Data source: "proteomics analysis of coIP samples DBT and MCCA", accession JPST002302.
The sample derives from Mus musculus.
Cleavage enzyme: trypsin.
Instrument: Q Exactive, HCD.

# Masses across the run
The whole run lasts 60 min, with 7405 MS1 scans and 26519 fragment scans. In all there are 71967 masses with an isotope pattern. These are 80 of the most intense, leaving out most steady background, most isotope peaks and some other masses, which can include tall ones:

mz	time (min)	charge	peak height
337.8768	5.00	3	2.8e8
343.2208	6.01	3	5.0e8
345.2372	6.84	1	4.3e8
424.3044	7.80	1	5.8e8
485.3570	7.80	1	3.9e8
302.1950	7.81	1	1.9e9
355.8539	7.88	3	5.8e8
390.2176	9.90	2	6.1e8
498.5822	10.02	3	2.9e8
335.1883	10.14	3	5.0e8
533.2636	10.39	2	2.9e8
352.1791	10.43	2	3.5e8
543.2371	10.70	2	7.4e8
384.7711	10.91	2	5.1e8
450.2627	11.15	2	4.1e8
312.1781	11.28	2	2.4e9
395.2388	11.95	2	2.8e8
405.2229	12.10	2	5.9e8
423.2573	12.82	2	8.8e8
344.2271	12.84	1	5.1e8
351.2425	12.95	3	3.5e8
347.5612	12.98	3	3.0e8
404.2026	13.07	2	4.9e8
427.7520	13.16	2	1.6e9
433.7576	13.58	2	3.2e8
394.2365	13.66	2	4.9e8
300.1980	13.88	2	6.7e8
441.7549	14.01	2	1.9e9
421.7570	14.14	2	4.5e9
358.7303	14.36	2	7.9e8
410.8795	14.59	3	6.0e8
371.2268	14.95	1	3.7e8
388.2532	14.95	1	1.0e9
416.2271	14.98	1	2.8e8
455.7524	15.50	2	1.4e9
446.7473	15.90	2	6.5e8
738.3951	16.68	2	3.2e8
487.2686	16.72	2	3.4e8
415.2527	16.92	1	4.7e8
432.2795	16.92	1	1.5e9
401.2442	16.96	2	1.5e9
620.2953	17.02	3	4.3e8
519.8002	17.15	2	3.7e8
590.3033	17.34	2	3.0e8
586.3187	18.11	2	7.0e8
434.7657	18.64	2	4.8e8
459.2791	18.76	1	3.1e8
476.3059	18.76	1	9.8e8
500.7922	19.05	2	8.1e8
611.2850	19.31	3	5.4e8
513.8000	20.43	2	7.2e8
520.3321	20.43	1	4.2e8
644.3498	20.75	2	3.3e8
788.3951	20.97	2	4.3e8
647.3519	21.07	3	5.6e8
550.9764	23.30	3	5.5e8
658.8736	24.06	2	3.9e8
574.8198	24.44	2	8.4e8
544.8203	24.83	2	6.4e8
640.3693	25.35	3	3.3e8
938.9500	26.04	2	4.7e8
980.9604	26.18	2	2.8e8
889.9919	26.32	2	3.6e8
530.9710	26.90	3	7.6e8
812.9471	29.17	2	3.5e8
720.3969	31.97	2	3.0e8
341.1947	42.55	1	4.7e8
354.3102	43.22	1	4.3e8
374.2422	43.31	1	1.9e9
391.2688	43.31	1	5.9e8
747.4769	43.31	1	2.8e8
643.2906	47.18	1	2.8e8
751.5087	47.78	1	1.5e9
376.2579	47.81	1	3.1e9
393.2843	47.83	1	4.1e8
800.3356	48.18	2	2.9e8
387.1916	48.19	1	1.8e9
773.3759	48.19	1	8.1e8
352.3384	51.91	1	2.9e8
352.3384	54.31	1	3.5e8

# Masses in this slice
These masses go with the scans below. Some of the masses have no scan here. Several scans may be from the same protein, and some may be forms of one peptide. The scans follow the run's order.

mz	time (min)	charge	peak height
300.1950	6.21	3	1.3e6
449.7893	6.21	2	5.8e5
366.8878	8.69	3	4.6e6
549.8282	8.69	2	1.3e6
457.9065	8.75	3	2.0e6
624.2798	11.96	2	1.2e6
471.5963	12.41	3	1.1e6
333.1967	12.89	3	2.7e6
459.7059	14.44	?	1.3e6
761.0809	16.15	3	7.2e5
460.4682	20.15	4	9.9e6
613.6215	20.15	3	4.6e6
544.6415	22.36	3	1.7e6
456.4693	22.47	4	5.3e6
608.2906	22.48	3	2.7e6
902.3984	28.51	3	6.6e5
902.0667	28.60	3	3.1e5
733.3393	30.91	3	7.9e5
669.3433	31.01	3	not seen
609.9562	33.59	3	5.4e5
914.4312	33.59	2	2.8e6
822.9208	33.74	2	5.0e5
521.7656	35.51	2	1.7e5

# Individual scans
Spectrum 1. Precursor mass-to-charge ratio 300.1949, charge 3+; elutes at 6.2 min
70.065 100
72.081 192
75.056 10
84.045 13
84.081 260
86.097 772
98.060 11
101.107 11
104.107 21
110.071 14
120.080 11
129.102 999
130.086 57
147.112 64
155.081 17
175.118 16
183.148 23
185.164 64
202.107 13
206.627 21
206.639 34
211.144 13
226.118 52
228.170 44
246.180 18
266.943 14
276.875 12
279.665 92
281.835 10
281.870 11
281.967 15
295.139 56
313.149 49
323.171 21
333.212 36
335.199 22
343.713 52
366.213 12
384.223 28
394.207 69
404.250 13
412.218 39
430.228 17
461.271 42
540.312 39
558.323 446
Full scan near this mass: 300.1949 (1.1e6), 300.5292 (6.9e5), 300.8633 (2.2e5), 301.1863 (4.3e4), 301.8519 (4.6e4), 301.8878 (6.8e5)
Proposed peptide: LVKPGASVK
Confidence in the match: secure
From: Ig-like domain-containing protein (Q9D8L4) (or a close relative)
Labelled peaks: 129.102 y1-H2O | 86.097 imm. L/I | 558.323 y6 | 84.081 imm. K-NH3 | 72.081 imm. V | 70.065 imm. P | 279.665 y6 2+ | 185.164 a2 | 147.112 y1 | 130.086 y1-NH3 | 226.118 PGA internal | 343.713 y7 2+ | 313.149 PGAS internal | 228.170 y2-H2O | 461.271 y5 | 412.218 PGASV internal | 540.312 y6-H2O | 333.212 y3 | 335.199 y7-NH3 2+ | 246.180 y2 | 155.081 PG internal | 211.144 b4-NH3 2+ | 404.250 y4 | 101.107 imm. K

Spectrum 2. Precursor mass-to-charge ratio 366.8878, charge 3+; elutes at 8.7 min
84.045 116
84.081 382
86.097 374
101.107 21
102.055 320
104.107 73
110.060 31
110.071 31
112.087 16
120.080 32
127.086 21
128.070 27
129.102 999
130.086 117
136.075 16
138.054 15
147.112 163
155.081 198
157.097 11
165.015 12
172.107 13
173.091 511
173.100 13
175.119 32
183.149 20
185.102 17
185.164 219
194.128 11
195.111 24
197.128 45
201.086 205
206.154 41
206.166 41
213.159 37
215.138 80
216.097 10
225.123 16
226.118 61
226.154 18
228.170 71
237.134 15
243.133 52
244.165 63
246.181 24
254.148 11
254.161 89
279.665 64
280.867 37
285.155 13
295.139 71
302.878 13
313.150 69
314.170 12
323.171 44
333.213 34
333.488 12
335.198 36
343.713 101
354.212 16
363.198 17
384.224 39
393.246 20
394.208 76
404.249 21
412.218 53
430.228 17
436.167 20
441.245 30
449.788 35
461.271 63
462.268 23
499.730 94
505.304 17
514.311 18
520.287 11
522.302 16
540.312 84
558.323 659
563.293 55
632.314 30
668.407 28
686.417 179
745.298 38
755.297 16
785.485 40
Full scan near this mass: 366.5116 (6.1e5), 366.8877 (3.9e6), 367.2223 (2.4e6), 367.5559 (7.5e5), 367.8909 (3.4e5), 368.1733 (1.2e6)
Relative to scan 1, the neutral mass is about 200.08 Da heavier. Recurring here: that scan's y1, y2, y3, y4, y5, y6, y6 2+ and y7 2+.
Proposed peptide: AELVKPGASVK
Confidence in the match: secure
From: Ig-like domain-containing protein (Q9D8L4) (or a close relative)
Labelled peaks: 129.102 y1-H2O | 558.323 y6 | 173.091 a2 | 84.081 imm. K-NH3 | 86.097 imm. L/I | 102.055 imm. E | 185.164 LV-CO internal | 201.086 b2 | 155.081 PG internal | 686.417 y7 | 147.112 y1 | 130.086 y1-NH3 | 84.045 imm. E-H2O | 343.713 y7 2+ | 540.312 y6-H2O | 215.138 EL-CO internal | 228.170 y2-H2O | 313.150 PGAS internal | 279.665 y6 2+ | 461.271 y5 | 226.118 PGA internal | 412.218 PGASV internal | 243.133 EL internal | 785.485 y8 | 213.159 LV internal | 335.198 y7-NH3 2+ | 449.788 y9 2+ | 333.213 y3 | 668.407 y7-H2O | 246.181 y2 | 127.086 PG-CO internal | 404.249 y4 | 101.107 imm. K | 393.246 y8 2+ | 514.311 y10 2+ | 226.154 KP internal | 505.304 y10-H2O 2+ | 225.123 EL-H2O internal | 354.212 KPGA internal | 314.170 b3 | 216.097 GAS internal

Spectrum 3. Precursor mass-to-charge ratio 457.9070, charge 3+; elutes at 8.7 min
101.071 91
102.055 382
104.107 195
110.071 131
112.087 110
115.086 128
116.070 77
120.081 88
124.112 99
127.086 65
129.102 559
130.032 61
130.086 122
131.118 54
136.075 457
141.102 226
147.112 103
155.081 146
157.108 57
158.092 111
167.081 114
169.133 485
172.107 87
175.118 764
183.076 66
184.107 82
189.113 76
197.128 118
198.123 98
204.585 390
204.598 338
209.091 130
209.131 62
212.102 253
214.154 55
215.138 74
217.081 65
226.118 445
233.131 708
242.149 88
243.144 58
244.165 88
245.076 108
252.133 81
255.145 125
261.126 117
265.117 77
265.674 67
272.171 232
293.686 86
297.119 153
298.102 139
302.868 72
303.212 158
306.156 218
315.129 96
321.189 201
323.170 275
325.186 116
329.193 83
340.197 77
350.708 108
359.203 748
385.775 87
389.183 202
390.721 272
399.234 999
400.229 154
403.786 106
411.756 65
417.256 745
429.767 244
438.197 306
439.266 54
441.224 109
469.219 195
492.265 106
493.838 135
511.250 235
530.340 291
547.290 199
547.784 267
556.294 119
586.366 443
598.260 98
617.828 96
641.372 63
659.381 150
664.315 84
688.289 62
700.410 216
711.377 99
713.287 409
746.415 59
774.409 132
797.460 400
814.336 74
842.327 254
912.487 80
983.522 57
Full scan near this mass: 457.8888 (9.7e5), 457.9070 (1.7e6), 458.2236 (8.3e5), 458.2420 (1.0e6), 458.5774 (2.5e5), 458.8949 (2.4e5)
Proposed peptide: M[Oxidation]LQADPNKVSPR
Confidence in the match: secure
From: RNA-splicing ligase RtcB homolog (Rtcb, Q99LF4)
Labelled peaks: 399.234 y7 2+ | 175.118 y1 | 359.203 y3 | 233.131 a2 | 586.366 y5 | 797.460 y7 | 390.721 y7-NH3 2+ | 547.784 y10-NH3 2+ | 511.250 b5-CH4SO | 272.171 y2 | 700.410 y6 | 389.183 b3 | 547.290 y10-H2O 2+ | 255.145 y2-NH3 | 556.294 y10 2+ | 197.128 b2-CH4SO | 261.126 b2 | 325.186 b3-CH4SO | 158.092 y1-NH3 | 112.087 imm. R-NH3 | 350.708 y6 2+ | 492.265 y9 2+ | 315.129 QAD internal | 101.071 imm. Q | 293.686 y5 2+ | 912.487 y8 | 340.197 PNK internal | 983.522 y9 | 157.108 y1-H2O | 439.266 PNKV internal

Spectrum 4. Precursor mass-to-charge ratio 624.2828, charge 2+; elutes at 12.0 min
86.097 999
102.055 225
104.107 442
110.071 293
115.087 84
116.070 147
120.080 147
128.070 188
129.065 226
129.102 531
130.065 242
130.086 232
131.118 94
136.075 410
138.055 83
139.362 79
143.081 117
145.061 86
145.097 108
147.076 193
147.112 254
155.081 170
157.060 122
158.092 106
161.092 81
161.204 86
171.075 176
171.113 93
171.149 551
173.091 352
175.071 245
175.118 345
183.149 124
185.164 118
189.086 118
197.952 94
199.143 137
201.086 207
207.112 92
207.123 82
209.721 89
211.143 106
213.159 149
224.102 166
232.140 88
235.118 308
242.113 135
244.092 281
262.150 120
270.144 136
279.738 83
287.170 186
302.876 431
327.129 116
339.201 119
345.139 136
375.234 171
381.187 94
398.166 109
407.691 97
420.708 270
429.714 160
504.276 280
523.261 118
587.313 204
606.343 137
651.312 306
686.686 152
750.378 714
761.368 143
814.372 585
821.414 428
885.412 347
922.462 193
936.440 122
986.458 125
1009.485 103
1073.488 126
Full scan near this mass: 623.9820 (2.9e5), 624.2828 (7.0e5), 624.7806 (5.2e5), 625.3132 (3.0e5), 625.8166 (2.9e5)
Proposed peptide: SSSTAYM[Oxidation]Q[Deamidated]LSR
Confidence in the match: secure
From: a variant or close relative of Ig-like domain-containing protein (Q9D8L4)
Labelled peaks: 86.097 imm. L/I | 750.378 y6-CH4SO | 814.372 y6 | 821.414 y7-CH4SO | 136.075 imm. Y | 885.412 y7 | 175.118 y1 | 651.312 y5 | 244.092 b3-H2O | 504.276 y4 | 175.071 b2 | 587.313 y5-CH4SO | 147.076 a2 | 922.462 y8-CH4SO | 375.234 y3 | 345.139 b4-H2O | 1073.488 y9 | 986.458 y8 | 157.060 b2-H2O | 262.150 y2 | 158.092 y1-NH3 | 1009.485 y9-CH4SO | 407.691 y6 2+

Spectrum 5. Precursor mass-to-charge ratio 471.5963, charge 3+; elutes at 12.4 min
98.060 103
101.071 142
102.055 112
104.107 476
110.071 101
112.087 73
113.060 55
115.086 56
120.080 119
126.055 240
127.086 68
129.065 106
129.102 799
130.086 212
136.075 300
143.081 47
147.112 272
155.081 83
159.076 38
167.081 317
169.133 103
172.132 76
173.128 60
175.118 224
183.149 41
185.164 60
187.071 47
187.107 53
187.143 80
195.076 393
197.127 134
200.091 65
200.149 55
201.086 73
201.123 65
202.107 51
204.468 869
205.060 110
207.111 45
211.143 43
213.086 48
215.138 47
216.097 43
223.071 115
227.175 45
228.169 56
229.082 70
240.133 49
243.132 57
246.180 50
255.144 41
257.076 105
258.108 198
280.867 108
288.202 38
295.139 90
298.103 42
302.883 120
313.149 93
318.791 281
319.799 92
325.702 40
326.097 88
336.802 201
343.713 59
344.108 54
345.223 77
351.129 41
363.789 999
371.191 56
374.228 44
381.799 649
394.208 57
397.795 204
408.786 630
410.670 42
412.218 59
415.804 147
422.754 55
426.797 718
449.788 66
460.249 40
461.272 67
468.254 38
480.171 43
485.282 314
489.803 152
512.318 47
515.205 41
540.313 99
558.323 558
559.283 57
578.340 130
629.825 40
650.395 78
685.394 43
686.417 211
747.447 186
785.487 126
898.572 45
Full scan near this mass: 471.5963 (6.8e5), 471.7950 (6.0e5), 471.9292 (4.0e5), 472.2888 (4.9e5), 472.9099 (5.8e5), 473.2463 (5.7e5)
Compared with scan 2, this peptide measures about 314.13 Da heavier. The peaks in common include scan 2's y1, y2, y5, y6, y7, y7 2+, y8 and y9 2+. Moved by the same mass: scan 2's b2 to 515.205 (b5 here).
Proposed peptide: [Acetyl]-QSGAELVKPGASVK
Confidence in the match: probable
From: Ig-like domain-containing protein (Q9D8L4)
Labelled peaks: 129.102 y1-H2O | 558.323 y6 | 147.112 y1 | 130.086 y1-NH3 | 686.417 y7 | 258.108 b2 | 101.071 imm. Q | 578.340 y12 2+ | 785.487 y8 | 102.055 imm. E | 540.313 y6-H2O | 461.272 y5 | 449.788 y9 2+ | 343.713 y7 2+ | 228.169 y2-H2O | 246.180 y2 | 143.081 a1 | 898.572 y9 | 298.103 b3-NH3 | 515.205 b5

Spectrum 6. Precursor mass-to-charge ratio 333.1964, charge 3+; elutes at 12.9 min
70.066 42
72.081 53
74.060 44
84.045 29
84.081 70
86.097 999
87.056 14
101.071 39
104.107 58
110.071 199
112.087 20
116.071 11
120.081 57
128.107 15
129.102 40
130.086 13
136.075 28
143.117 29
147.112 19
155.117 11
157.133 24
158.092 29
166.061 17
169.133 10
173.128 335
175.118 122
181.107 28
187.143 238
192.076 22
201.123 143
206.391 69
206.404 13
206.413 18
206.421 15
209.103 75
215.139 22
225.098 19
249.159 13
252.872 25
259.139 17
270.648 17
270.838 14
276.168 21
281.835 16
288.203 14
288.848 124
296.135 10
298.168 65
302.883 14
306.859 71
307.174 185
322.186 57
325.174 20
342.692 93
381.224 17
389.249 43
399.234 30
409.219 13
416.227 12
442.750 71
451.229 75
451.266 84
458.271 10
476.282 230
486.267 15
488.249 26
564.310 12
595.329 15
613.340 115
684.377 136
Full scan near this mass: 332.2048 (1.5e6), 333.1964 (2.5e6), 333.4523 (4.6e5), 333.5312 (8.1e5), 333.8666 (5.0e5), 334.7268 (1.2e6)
Proposed peptide: ISLAHSLTR
Confidence in the match: secure
From: Complement C3 (C3, P01027)
Labelled peaks: 86.097 imm. L/I | 173.128 a2 | 187.143 LT-CO internal | 476.282 y4 | 110.071 imm. H | 307.174 y5 2+ | 201.123 b2 | 684.377 y6 | 175.118 y1 | 613.340 y5 | 342.692 y6 2+ | 209.103 AH internal | 442.750 y8 2+ | 298.168 y5-H2O 2+ | 322.186 LAH internal | 74.060 imm. T | 389.249 y3 | 399.234 y7 2+ | 158.092 y1-NH3 | 181.107 AH-CO internal | 215.139 LT internal | 276.168 y2 | 112.087 imm. R-NH3 | 225.098 HS internal | 259.139 y2-NH3 | 595.329 y5-H2O | 409.219 SLAH internal | 458.271 y4-H2O | 296.135 AHS internal

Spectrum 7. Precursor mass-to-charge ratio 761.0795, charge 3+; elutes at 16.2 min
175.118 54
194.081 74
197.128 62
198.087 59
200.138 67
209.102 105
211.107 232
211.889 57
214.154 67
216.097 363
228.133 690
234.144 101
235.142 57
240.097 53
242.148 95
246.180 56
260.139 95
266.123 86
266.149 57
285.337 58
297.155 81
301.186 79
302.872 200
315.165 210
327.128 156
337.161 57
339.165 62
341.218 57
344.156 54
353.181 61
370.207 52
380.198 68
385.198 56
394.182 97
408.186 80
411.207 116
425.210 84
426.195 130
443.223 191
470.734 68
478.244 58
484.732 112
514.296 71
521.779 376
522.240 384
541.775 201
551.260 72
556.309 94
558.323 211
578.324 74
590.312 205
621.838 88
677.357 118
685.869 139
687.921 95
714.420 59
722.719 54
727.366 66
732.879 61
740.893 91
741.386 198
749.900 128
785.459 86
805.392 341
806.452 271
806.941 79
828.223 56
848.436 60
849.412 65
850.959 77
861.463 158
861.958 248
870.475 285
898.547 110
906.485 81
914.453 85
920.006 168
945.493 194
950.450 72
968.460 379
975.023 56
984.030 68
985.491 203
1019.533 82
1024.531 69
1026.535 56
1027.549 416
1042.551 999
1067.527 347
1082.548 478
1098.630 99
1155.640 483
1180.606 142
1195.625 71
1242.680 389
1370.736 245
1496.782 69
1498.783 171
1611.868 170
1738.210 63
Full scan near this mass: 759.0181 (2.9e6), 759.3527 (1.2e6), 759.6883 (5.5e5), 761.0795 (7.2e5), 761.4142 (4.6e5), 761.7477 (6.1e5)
Proposed peptide: VQSQVQLQQSGAELARPGASVK
Confidence in the match: secure
From: a variant or close relative of Ig-like domain-containing protein (Q9D8L4)
Labelled peaks: 228.133 b2 | 1155.640 y12 | 1027.549 y20 2+ | 1242.680 y13 | 216.097 QS internal | 870.475 y17 2+ | 806.452 y16 2+ | 861.958 y17-NH3 2+ | 1370.736 y14 | 211.107 b2-NH3 | 558.323 y6 | 315.165 b3 | 741.386 y15-NH3 2+ | 443.223 b4 | 1498.783 y15 | 1611.868 y16 | 920.006 y18 2+ | 861.463 y17-H2O 2+ | 685.869 y14 2+ | 426.195 b4-NH3 | 749.900 y15 2+ | 677.357 y14-NH3 2+ | 898.547 y9 | 1098.630 y11 | 242.148 QL internal | 740.893 y15-H2O 2+ | 621.838 y13 2+ | 785.459 y8 | 425.210 b4-H2O | 297.155 b3-H2O | 578.324 y12 2+ | 514.296 y10 2+ | 1496.782 b14 | 984.030 y19 2+ | 214.154 QL-CO internal | 200.138 a2 | 198.087 QS-H2O internal | 714.420 y7 | 341.218 VQL internal | 975.023 b19 2+ | 246.180 y2 | 344.156 QSQ internal | 370.207 QLQ internal

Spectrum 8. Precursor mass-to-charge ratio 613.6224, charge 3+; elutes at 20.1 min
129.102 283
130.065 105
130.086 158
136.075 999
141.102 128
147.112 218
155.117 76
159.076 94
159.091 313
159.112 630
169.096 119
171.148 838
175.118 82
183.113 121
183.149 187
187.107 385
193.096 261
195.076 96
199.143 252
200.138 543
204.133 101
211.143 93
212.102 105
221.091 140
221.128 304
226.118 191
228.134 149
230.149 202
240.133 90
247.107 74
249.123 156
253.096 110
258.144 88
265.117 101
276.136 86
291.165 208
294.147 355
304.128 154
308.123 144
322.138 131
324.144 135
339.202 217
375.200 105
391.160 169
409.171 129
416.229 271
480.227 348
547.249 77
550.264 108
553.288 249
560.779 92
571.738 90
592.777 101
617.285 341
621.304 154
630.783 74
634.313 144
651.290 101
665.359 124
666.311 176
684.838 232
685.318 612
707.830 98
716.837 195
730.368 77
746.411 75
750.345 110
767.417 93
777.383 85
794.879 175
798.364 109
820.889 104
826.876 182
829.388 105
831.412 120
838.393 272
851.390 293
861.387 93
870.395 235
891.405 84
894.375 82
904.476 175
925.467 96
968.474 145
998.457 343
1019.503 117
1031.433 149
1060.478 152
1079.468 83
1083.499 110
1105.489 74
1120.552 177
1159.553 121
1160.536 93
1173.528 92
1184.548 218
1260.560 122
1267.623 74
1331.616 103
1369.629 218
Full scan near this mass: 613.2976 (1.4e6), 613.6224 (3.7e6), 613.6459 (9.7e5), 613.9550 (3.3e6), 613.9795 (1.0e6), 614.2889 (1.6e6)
Proposed peptide: VSGYTFTDHTIHWM[Oxidation]K
Confidence in the match: secure
From: a variant or close relative of Ig-like domain-containing protein (Q9D8L4)
Labelled peaks: 136.075 imm. Y | 159.112 a2 | 187.107 b2 | 294.147 y2 | 480.227 y3 | 617.285 y4 | 159.091 imm. W | 129.102 y1-H2O | 838.393 y14-CH4SO 2+ | 416.229 y3-CH4SO | 553.288 y4-CH4SO | 870.395 y14 2+ | 684.838 y11-CH4SO 2+ | 1184.548 y9 | 147.112 y1 | 230.149 y2-CH4SO | 716.837 y11 2+ | 226.118 b3-H2O | 826.876 y13 2+ | 1120.552 y9-CH4SO | 666.311 y10 2+ | 794.879 y13-CH4SO 2+ | 904.476 y7-CH4SO | 130.086 y1-NH3 | 304.128 GYT-H2O internal | 968.474 y7 | 634.313 y10-CH4SO 2+ | 308.123 SGY internal | 322.138 GYT internal | 409.171 SGYT internal | 831.412 y6 | 169.096 b2-H2O | 1019.503 y8-CH4SO | 1083.499 y8 | 798.364 y12 2+ | 1331.616 y10 | 592.777 y9 2+ | 707.830 y11-H2O 2+ | 861.387 y14-H2O 2+ | 767.417 y6-CH4SO | 560.779 y9-CH4SO 2+ | 276.136 y2-H2O | 730.368 y5 | 1267.623 y10-CH4SO

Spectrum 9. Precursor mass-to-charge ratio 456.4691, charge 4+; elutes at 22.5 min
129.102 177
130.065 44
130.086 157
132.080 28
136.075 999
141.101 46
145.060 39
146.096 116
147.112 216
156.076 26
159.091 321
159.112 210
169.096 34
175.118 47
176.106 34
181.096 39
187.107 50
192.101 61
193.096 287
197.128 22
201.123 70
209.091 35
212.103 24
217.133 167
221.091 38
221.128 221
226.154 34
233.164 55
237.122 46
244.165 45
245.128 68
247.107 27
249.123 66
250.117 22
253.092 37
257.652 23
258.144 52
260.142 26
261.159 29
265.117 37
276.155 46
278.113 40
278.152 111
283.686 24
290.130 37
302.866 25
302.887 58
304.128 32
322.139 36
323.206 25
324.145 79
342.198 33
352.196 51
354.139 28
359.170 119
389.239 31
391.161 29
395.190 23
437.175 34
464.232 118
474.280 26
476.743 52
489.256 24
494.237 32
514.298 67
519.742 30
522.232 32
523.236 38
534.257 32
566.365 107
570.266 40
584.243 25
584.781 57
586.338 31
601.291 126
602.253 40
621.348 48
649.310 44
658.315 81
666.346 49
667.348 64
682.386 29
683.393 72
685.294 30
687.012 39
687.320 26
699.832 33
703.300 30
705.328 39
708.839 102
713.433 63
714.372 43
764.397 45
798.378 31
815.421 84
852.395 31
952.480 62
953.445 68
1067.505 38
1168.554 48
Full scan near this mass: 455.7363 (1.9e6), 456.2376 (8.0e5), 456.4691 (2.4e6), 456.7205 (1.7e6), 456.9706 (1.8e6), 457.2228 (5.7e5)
Relative to scan 8, the neutral mass is about 16.00 Da lighter. Recurring here: that scan's b2 and y1. Moved by the same mass: scan 8's y2 to 278.152, y3 to 464.232, y4 to 601.291, y5 to 714.372, y6 to 815.421.
Proposed peptide: VSGYTFTDHTIHWMK
Confidence in the match: secure
From: a variant or close relative of Ig-like domain-containing protein (Q9D8L4)
Labelled peaks: 136.075 imm. Y | 159.091 imm. W | 193.096 GY-CO internal | 221.128 TF-CO internal | 147.112 y1 | 159.112 a2 | 129.102 y1-H2O | 130.086 y1-NH3 | 601.291 y4 | 464.232 y3 | 278.152 y2 | 708.839 y11 2+ | 815.421 y6 | 658.315 y10 2+ | 324.145 HW internal | 249.123 TF internal | 952.480 y7 | 584.781 y9 2+ | 476.743 y7 2+ | 352.196 HTI internal | 187.107 b2 | 1168.554 y9 | 237.122 YT-CO internal | 649.310 y10-H2O 2+ | 714.372 y5 | 145.060 SG internal | 1067.505 y8 | 221.091 GY internal | 253.092 DH internal | 265.117 YT internal | 322.139 GYT internal | 169.096 b2-H2O | 699.832 y11-H2O 2+ | 534.257 y8 2+ | 304.128 GYT-H2O internal | 354.139 TDH internal | 247.107 YT-H2O internal | 260.142 y2-H2O | 489.256 HTIH internal

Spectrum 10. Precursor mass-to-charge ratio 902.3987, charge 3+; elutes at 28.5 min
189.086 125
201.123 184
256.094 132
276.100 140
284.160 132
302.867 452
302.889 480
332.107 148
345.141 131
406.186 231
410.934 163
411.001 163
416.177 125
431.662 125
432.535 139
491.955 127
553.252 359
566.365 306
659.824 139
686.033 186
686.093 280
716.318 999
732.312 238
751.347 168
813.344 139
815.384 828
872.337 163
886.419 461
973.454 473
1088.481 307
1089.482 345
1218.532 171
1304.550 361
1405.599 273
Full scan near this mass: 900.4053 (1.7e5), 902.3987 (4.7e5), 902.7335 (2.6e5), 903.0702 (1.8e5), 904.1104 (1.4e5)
Proposed peptide: SSSTAYM[Oxidation]QLNSLTSEDSAVYFC[Carbamidomethyl]AR isolated at M+1
Confidence in the match: favoured
Other candidates: SSSTAYM[Oxidation]QLSNLTSEDSAVYFC[Carbamidomethyl]AR isolated at M+1, outside chance
From: a variant or close relative of Ig-like domain-containing protein (Q9D8L4), if the peptide is right
Labelled peaks under the best match: 716.318 y5 | 815.384 y6 | 973.454 y8 | 886.419 y7 | 1304.550 y11 | 553.252 y4 | 1089.482 y9 iso1 | 1088.481 y9 | 1405.599 y12 | 406.186 y3 | 201.123 SL internal | 872.337 b8 | 332.107 SED internal | 276.100 M[Oxidation]Q internal | 345.141 b4-H2O | 189.086 ST internal | 416.177 b5-H2O

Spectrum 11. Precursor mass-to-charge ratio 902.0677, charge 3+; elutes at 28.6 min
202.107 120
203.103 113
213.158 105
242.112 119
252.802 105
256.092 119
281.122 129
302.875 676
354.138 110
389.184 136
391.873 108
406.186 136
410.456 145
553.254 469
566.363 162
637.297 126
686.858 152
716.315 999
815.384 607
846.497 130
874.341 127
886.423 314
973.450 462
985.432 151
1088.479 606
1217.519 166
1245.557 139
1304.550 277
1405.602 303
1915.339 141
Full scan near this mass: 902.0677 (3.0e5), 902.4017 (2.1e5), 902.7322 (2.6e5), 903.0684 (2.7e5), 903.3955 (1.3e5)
Proposed peptide: SSSTAYM[Oxidation]QLSNLTSEDSAVYFC[Carbamidomethyl]AR
Confidence in the match: favoured
Other candidates: SSSTAYM[Oxidation]QLNSLTSEDSAVYFC[Carbamidomethyl]AR, outside chance
Labelled peaks under the best match: 716.315 y5 | 815.384 y6 | 1088.479 y9 | 553.254 y4 | 973.450 y8 | 886.423 y7 | 1405.602 y12 | 1304.550 y11 | 1217.519 y10 | 985.432 b9 | 406.186 y3 | 389.184 M[Oxidation]QL internal

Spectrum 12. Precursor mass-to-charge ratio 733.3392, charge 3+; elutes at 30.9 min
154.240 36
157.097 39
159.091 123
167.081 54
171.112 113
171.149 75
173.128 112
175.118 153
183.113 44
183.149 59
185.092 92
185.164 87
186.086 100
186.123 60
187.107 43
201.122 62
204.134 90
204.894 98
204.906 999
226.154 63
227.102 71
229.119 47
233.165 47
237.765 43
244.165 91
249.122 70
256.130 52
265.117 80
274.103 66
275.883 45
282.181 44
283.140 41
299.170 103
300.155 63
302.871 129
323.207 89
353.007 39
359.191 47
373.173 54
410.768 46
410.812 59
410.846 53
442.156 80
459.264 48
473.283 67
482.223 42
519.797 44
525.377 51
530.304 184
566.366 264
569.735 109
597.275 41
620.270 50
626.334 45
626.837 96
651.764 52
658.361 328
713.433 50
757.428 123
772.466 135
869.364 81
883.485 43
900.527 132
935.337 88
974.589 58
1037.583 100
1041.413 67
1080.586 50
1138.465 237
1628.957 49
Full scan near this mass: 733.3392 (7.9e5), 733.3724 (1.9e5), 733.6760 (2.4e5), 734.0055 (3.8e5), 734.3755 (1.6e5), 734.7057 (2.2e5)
Proposed peptide: GLEWIGQIYPGDGDTNYN[Deamidated]GK
Confidence in the match: probable
From: a variant or close relative of Ig-like domain-containing protein (Q9D8L4)
Labelled peaks: 1138.465 y11 | 159.091 imm. W | 171.112 b2 | 569.735 y11 2+ | 204.134 y2 | 869.364 y8 | 1041.413 y10 | 300.155 b3 | 186.123 y2-H2O | 187.107 y2-NH3 | 482.223 y4

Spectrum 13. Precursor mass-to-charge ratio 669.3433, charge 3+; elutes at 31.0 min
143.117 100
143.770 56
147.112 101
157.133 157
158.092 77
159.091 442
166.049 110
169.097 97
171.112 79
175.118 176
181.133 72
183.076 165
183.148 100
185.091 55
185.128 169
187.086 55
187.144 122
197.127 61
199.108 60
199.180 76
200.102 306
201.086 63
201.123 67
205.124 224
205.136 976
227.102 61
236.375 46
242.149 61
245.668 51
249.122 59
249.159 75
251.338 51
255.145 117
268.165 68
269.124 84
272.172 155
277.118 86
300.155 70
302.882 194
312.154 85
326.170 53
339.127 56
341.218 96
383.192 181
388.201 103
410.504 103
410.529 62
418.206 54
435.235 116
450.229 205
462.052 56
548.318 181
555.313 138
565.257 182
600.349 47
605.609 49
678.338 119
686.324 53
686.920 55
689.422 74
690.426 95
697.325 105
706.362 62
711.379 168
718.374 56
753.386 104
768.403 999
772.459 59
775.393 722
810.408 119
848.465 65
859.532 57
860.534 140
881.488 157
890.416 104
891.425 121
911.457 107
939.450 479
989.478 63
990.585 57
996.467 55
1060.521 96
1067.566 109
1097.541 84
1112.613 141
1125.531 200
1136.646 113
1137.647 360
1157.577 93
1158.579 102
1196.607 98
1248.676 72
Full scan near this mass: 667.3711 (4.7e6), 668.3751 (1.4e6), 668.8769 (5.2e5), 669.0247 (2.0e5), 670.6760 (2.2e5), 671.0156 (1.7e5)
Proposed peptide: Q[Deamidated]RPEQGLEWIGYIYPR
Confidence in the match: favoured
Other candidates: QRPEQ[Deamidated]GLEWIGYIYPR, outside chance
From: a variant or close relative of Ig-like domain-containing protein (Q9D8L4)
Labelled peaks under the best match: 768.403 y6 | 939.450 b8 | 159.091 imm. W | 1125.531 b9 | 548.318 y4 | 175.118 y1 | 711.379 y5 | 881.488 y7 | 272.172 y2 | 810.408 b7 | 255.145 y2-NH3 | 435.235 y3 | 1067.566 y8 | 911.457 a8 | 697.325 b6 | 1196.607 y9 | 1097.541 a9 | 269.124 b2-NH3 | 158.092 y1-NH3 | 300.155 GLE internal | 418.206 y3-NH3

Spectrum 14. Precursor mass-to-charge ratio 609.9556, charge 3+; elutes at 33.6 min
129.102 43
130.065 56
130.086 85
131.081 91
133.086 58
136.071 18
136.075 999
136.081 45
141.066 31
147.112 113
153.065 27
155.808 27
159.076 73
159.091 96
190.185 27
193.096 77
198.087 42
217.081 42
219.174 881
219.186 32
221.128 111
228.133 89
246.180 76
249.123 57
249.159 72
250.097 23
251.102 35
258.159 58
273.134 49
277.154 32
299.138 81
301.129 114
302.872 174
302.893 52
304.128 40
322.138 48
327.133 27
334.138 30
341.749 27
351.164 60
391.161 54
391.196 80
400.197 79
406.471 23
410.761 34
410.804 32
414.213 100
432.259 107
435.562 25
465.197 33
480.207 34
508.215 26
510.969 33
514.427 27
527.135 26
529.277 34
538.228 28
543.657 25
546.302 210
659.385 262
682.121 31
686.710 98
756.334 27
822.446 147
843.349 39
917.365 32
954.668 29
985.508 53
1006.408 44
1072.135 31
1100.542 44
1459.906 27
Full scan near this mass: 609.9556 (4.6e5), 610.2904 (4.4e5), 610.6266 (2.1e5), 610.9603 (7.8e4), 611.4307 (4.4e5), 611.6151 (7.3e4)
Proposed peptide: ASGYTFTDYYINWVK
Confidence in the match: secure
From: Ig-like domain-containing protein (Q9D8L4)
Labelled peaks: 136.075 imm. Y | 659.385 y5 | 546.302 y4 | 822.446 y6 | 301.129 NW internal | 147.112 y1 | 221.128 TF-CO internal | 432.259 y3 | 414.213 INW internal | 159.091 imm. W | 131.081 a2 | 228.133 IN internal | 130.086 y1-NH3 | 299.138 YY-CO internal | 391.196 YIN internal | 400.197 NWV internal | 246.180 y2 | 159.076 b2 | 249.159 YI-CO internal | 249.123 TF internal | 985.508 y7 | 273.134 NW-CO internal | 322.138 GYT internal | 1006.408 b9 | 1100.542 y8 | 129.102 y1-H2O | 217.081 TD internal | 198.087 b3-H2O | 304.128 GYT-H2O internal | 843.349 b8 | 480.207 b5 | 529.277 y4-NH3 | 465.197 TFTD internal | 277.154 YI internal | 141.066 b2-H2O | 327.133 YY internal

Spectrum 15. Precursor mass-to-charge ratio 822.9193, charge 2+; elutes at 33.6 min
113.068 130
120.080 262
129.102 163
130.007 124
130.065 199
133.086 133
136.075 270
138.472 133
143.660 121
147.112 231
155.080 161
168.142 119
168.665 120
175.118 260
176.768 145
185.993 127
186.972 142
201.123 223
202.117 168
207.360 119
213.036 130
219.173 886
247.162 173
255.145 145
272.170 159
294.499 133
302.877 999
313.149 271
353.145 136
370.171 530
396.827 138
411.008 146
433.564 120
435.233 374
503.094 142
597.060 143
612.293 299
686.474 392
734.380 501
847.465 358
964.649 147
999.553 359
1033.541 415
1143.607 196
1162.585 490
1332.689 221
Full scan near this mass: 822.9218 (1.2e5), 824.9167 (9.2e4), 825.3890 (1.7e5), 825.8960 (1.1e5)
Proposed peptide: [Delta:H(2)C(2)]-TGQGLEWIGEIYPR
Confidence in the match: favoured
From: a variant or close relative of Ig-like domain-containing protein (Q9D8L4), if the peptide is right
Labelled peaks: 370.171 b4 | 734.380 y6 | 1162.585 y9 | 1033.541 y8 | 435.233 y3 | 847.465 y7 | 612.293 b6 | 313.149 b3 | 136.075 imm. Y | 175.118 y1 | 1332.689 y11 | 272.170 y2 | 255.145 y2-NH3 | 353.145 b4-NH3

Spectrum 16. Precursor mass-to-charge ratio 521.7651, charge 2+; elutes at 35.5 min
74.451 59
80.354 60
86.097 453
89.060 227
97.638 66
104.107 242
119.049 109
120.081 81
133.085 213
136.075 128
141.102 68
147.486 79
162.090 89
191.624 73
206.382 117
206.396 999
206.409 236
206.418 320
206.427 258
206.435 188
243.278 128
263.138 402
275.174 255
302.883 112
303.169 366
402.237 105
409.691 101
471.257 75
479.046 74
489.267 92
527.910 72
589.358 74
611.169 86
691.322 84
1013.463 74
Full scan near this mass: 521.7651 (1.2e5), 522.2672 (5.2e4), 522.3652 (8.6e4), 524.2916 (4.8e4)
Proposed peptide: [Delta:H(2)C(2)]-IYVSQYPF
Confidence in the match: probable
From: Fibulin-5 (Fbln5, Q9WVH9)
Labelled peaks: 86.097 imm. L/I | 263.138 y2 | 303.169 b2 | 275.174 a2 | 136.075 imm. Y | 402.237 b3 | 489.267 b4 | 120.081 imm. F | 471.257 b4-H2O

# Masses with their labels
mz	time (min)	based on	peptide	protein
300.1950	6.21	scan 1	LVKPGASVK	Ig-like domain-containing protein (Q9D8L4) (or a close relative)
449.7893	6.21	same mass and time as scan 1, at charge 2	LVKPGASVK	Ig-like domain-containing protein (Q9D8L4) (or a close relative)
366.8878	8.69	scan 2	AELVKPGASVK	Ig-like domain-containing protein (Q9D8L4) (or a close relative)
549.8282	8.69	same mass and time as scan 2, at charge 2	AELVKPGASVK	Ig-like domain-containing protein (Q9D8L4) (or a close relative)
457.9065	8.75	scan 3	M[Oxidation]LQADPNKVSPR	Rtcb
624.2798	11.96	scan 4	SSSTAYM[Oxidation]Q[Deamidated]LSR	a variant or close relative of Ig-like domain-containing protein (Q9D8L4)
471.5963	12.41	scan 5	[Acetyl]-QSGAELVKPGASVK	Ig-like domain-containing protein (Q9D8L4)
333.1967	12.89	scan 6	ISLAHSLTR	C3
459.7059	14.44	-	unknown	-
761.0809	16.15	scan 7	VQSQVQLQQSGAELARPGASVK	a variant or close relative of Ig-like domain-containing protein (Q9D8L4)
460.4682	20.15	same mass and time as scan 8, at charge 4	VSGYTFTDHTIHWM[Oxidation]K	a variant or close relative of Ig-like domain-containing protein (Q9D8L4)
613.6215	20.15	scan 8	VSGYTFTDHTIHWM[Oxidation]K	a variant or close relative of Ig-like domain-containing protein (Q9D8L4)
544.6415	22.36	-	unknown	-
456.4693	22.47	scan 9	VSGYTFTDHTIHWMK	a variant or close relative of Ig-like domain-containing protein (Q9D8L4)
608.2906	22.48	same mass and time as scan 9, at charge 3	VSGYTFTDHTIHWMK	a variant or close relative of Ig-like domain-containing protein (Q9D8L4)
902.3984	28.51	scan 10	SSSTAYM[Oxidation]QLNSLTSEDSAVYFC[Carbamidomethyl]AR isolated at M+1 (uncertain)	a variant or close relative of Ig-like domain-containing protein (Q9D8L4), if the peptide is right
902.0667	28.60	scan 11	SSSTAYM[Oxidation]QLSNLTSEDSAVYFC[Carbamidomethyl]AR (uncertain)	-
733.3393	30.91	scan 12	GLEWIGQIYPGDGDTNYN[Deamidated]GK	a variant or close relative of Ig-like domain-containing protein (Q9D8L4)
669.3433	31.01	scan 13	Q[Deamidated]RPEQGLEWIGYIYPR (site uncertain)	a variant or close relative of Ig-like domain-containing protein (Q9D8L4)
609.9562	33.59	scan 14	ASGYTFTDYYINWVK	Ig-like domain-containing protein (Q9D8L4)
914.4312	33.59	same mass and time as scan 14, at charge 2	ASGYTFTDYYINWVK	Ig-like domain-containing protein (Q9D8L4)
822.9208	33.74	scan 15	[Delta:H(2)C(2)]-TGQGLEWIGEIYPR (uncertain)	a variant or close relative of Ig-like domain-containing protein (Q9D8L4), if the peptide is right
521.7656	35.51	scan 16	[Delta:H(2)C(2)]-IYVSQYPF	Fbln5

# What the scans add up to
- Scans 1, 2, 4, 5, 7, 8, 9, 12, 13 and 14: 9 peptides of Ig-like domain-containing protein (Q9D8L4) or of its close relatives. Scans 10 and 15 may belong here too.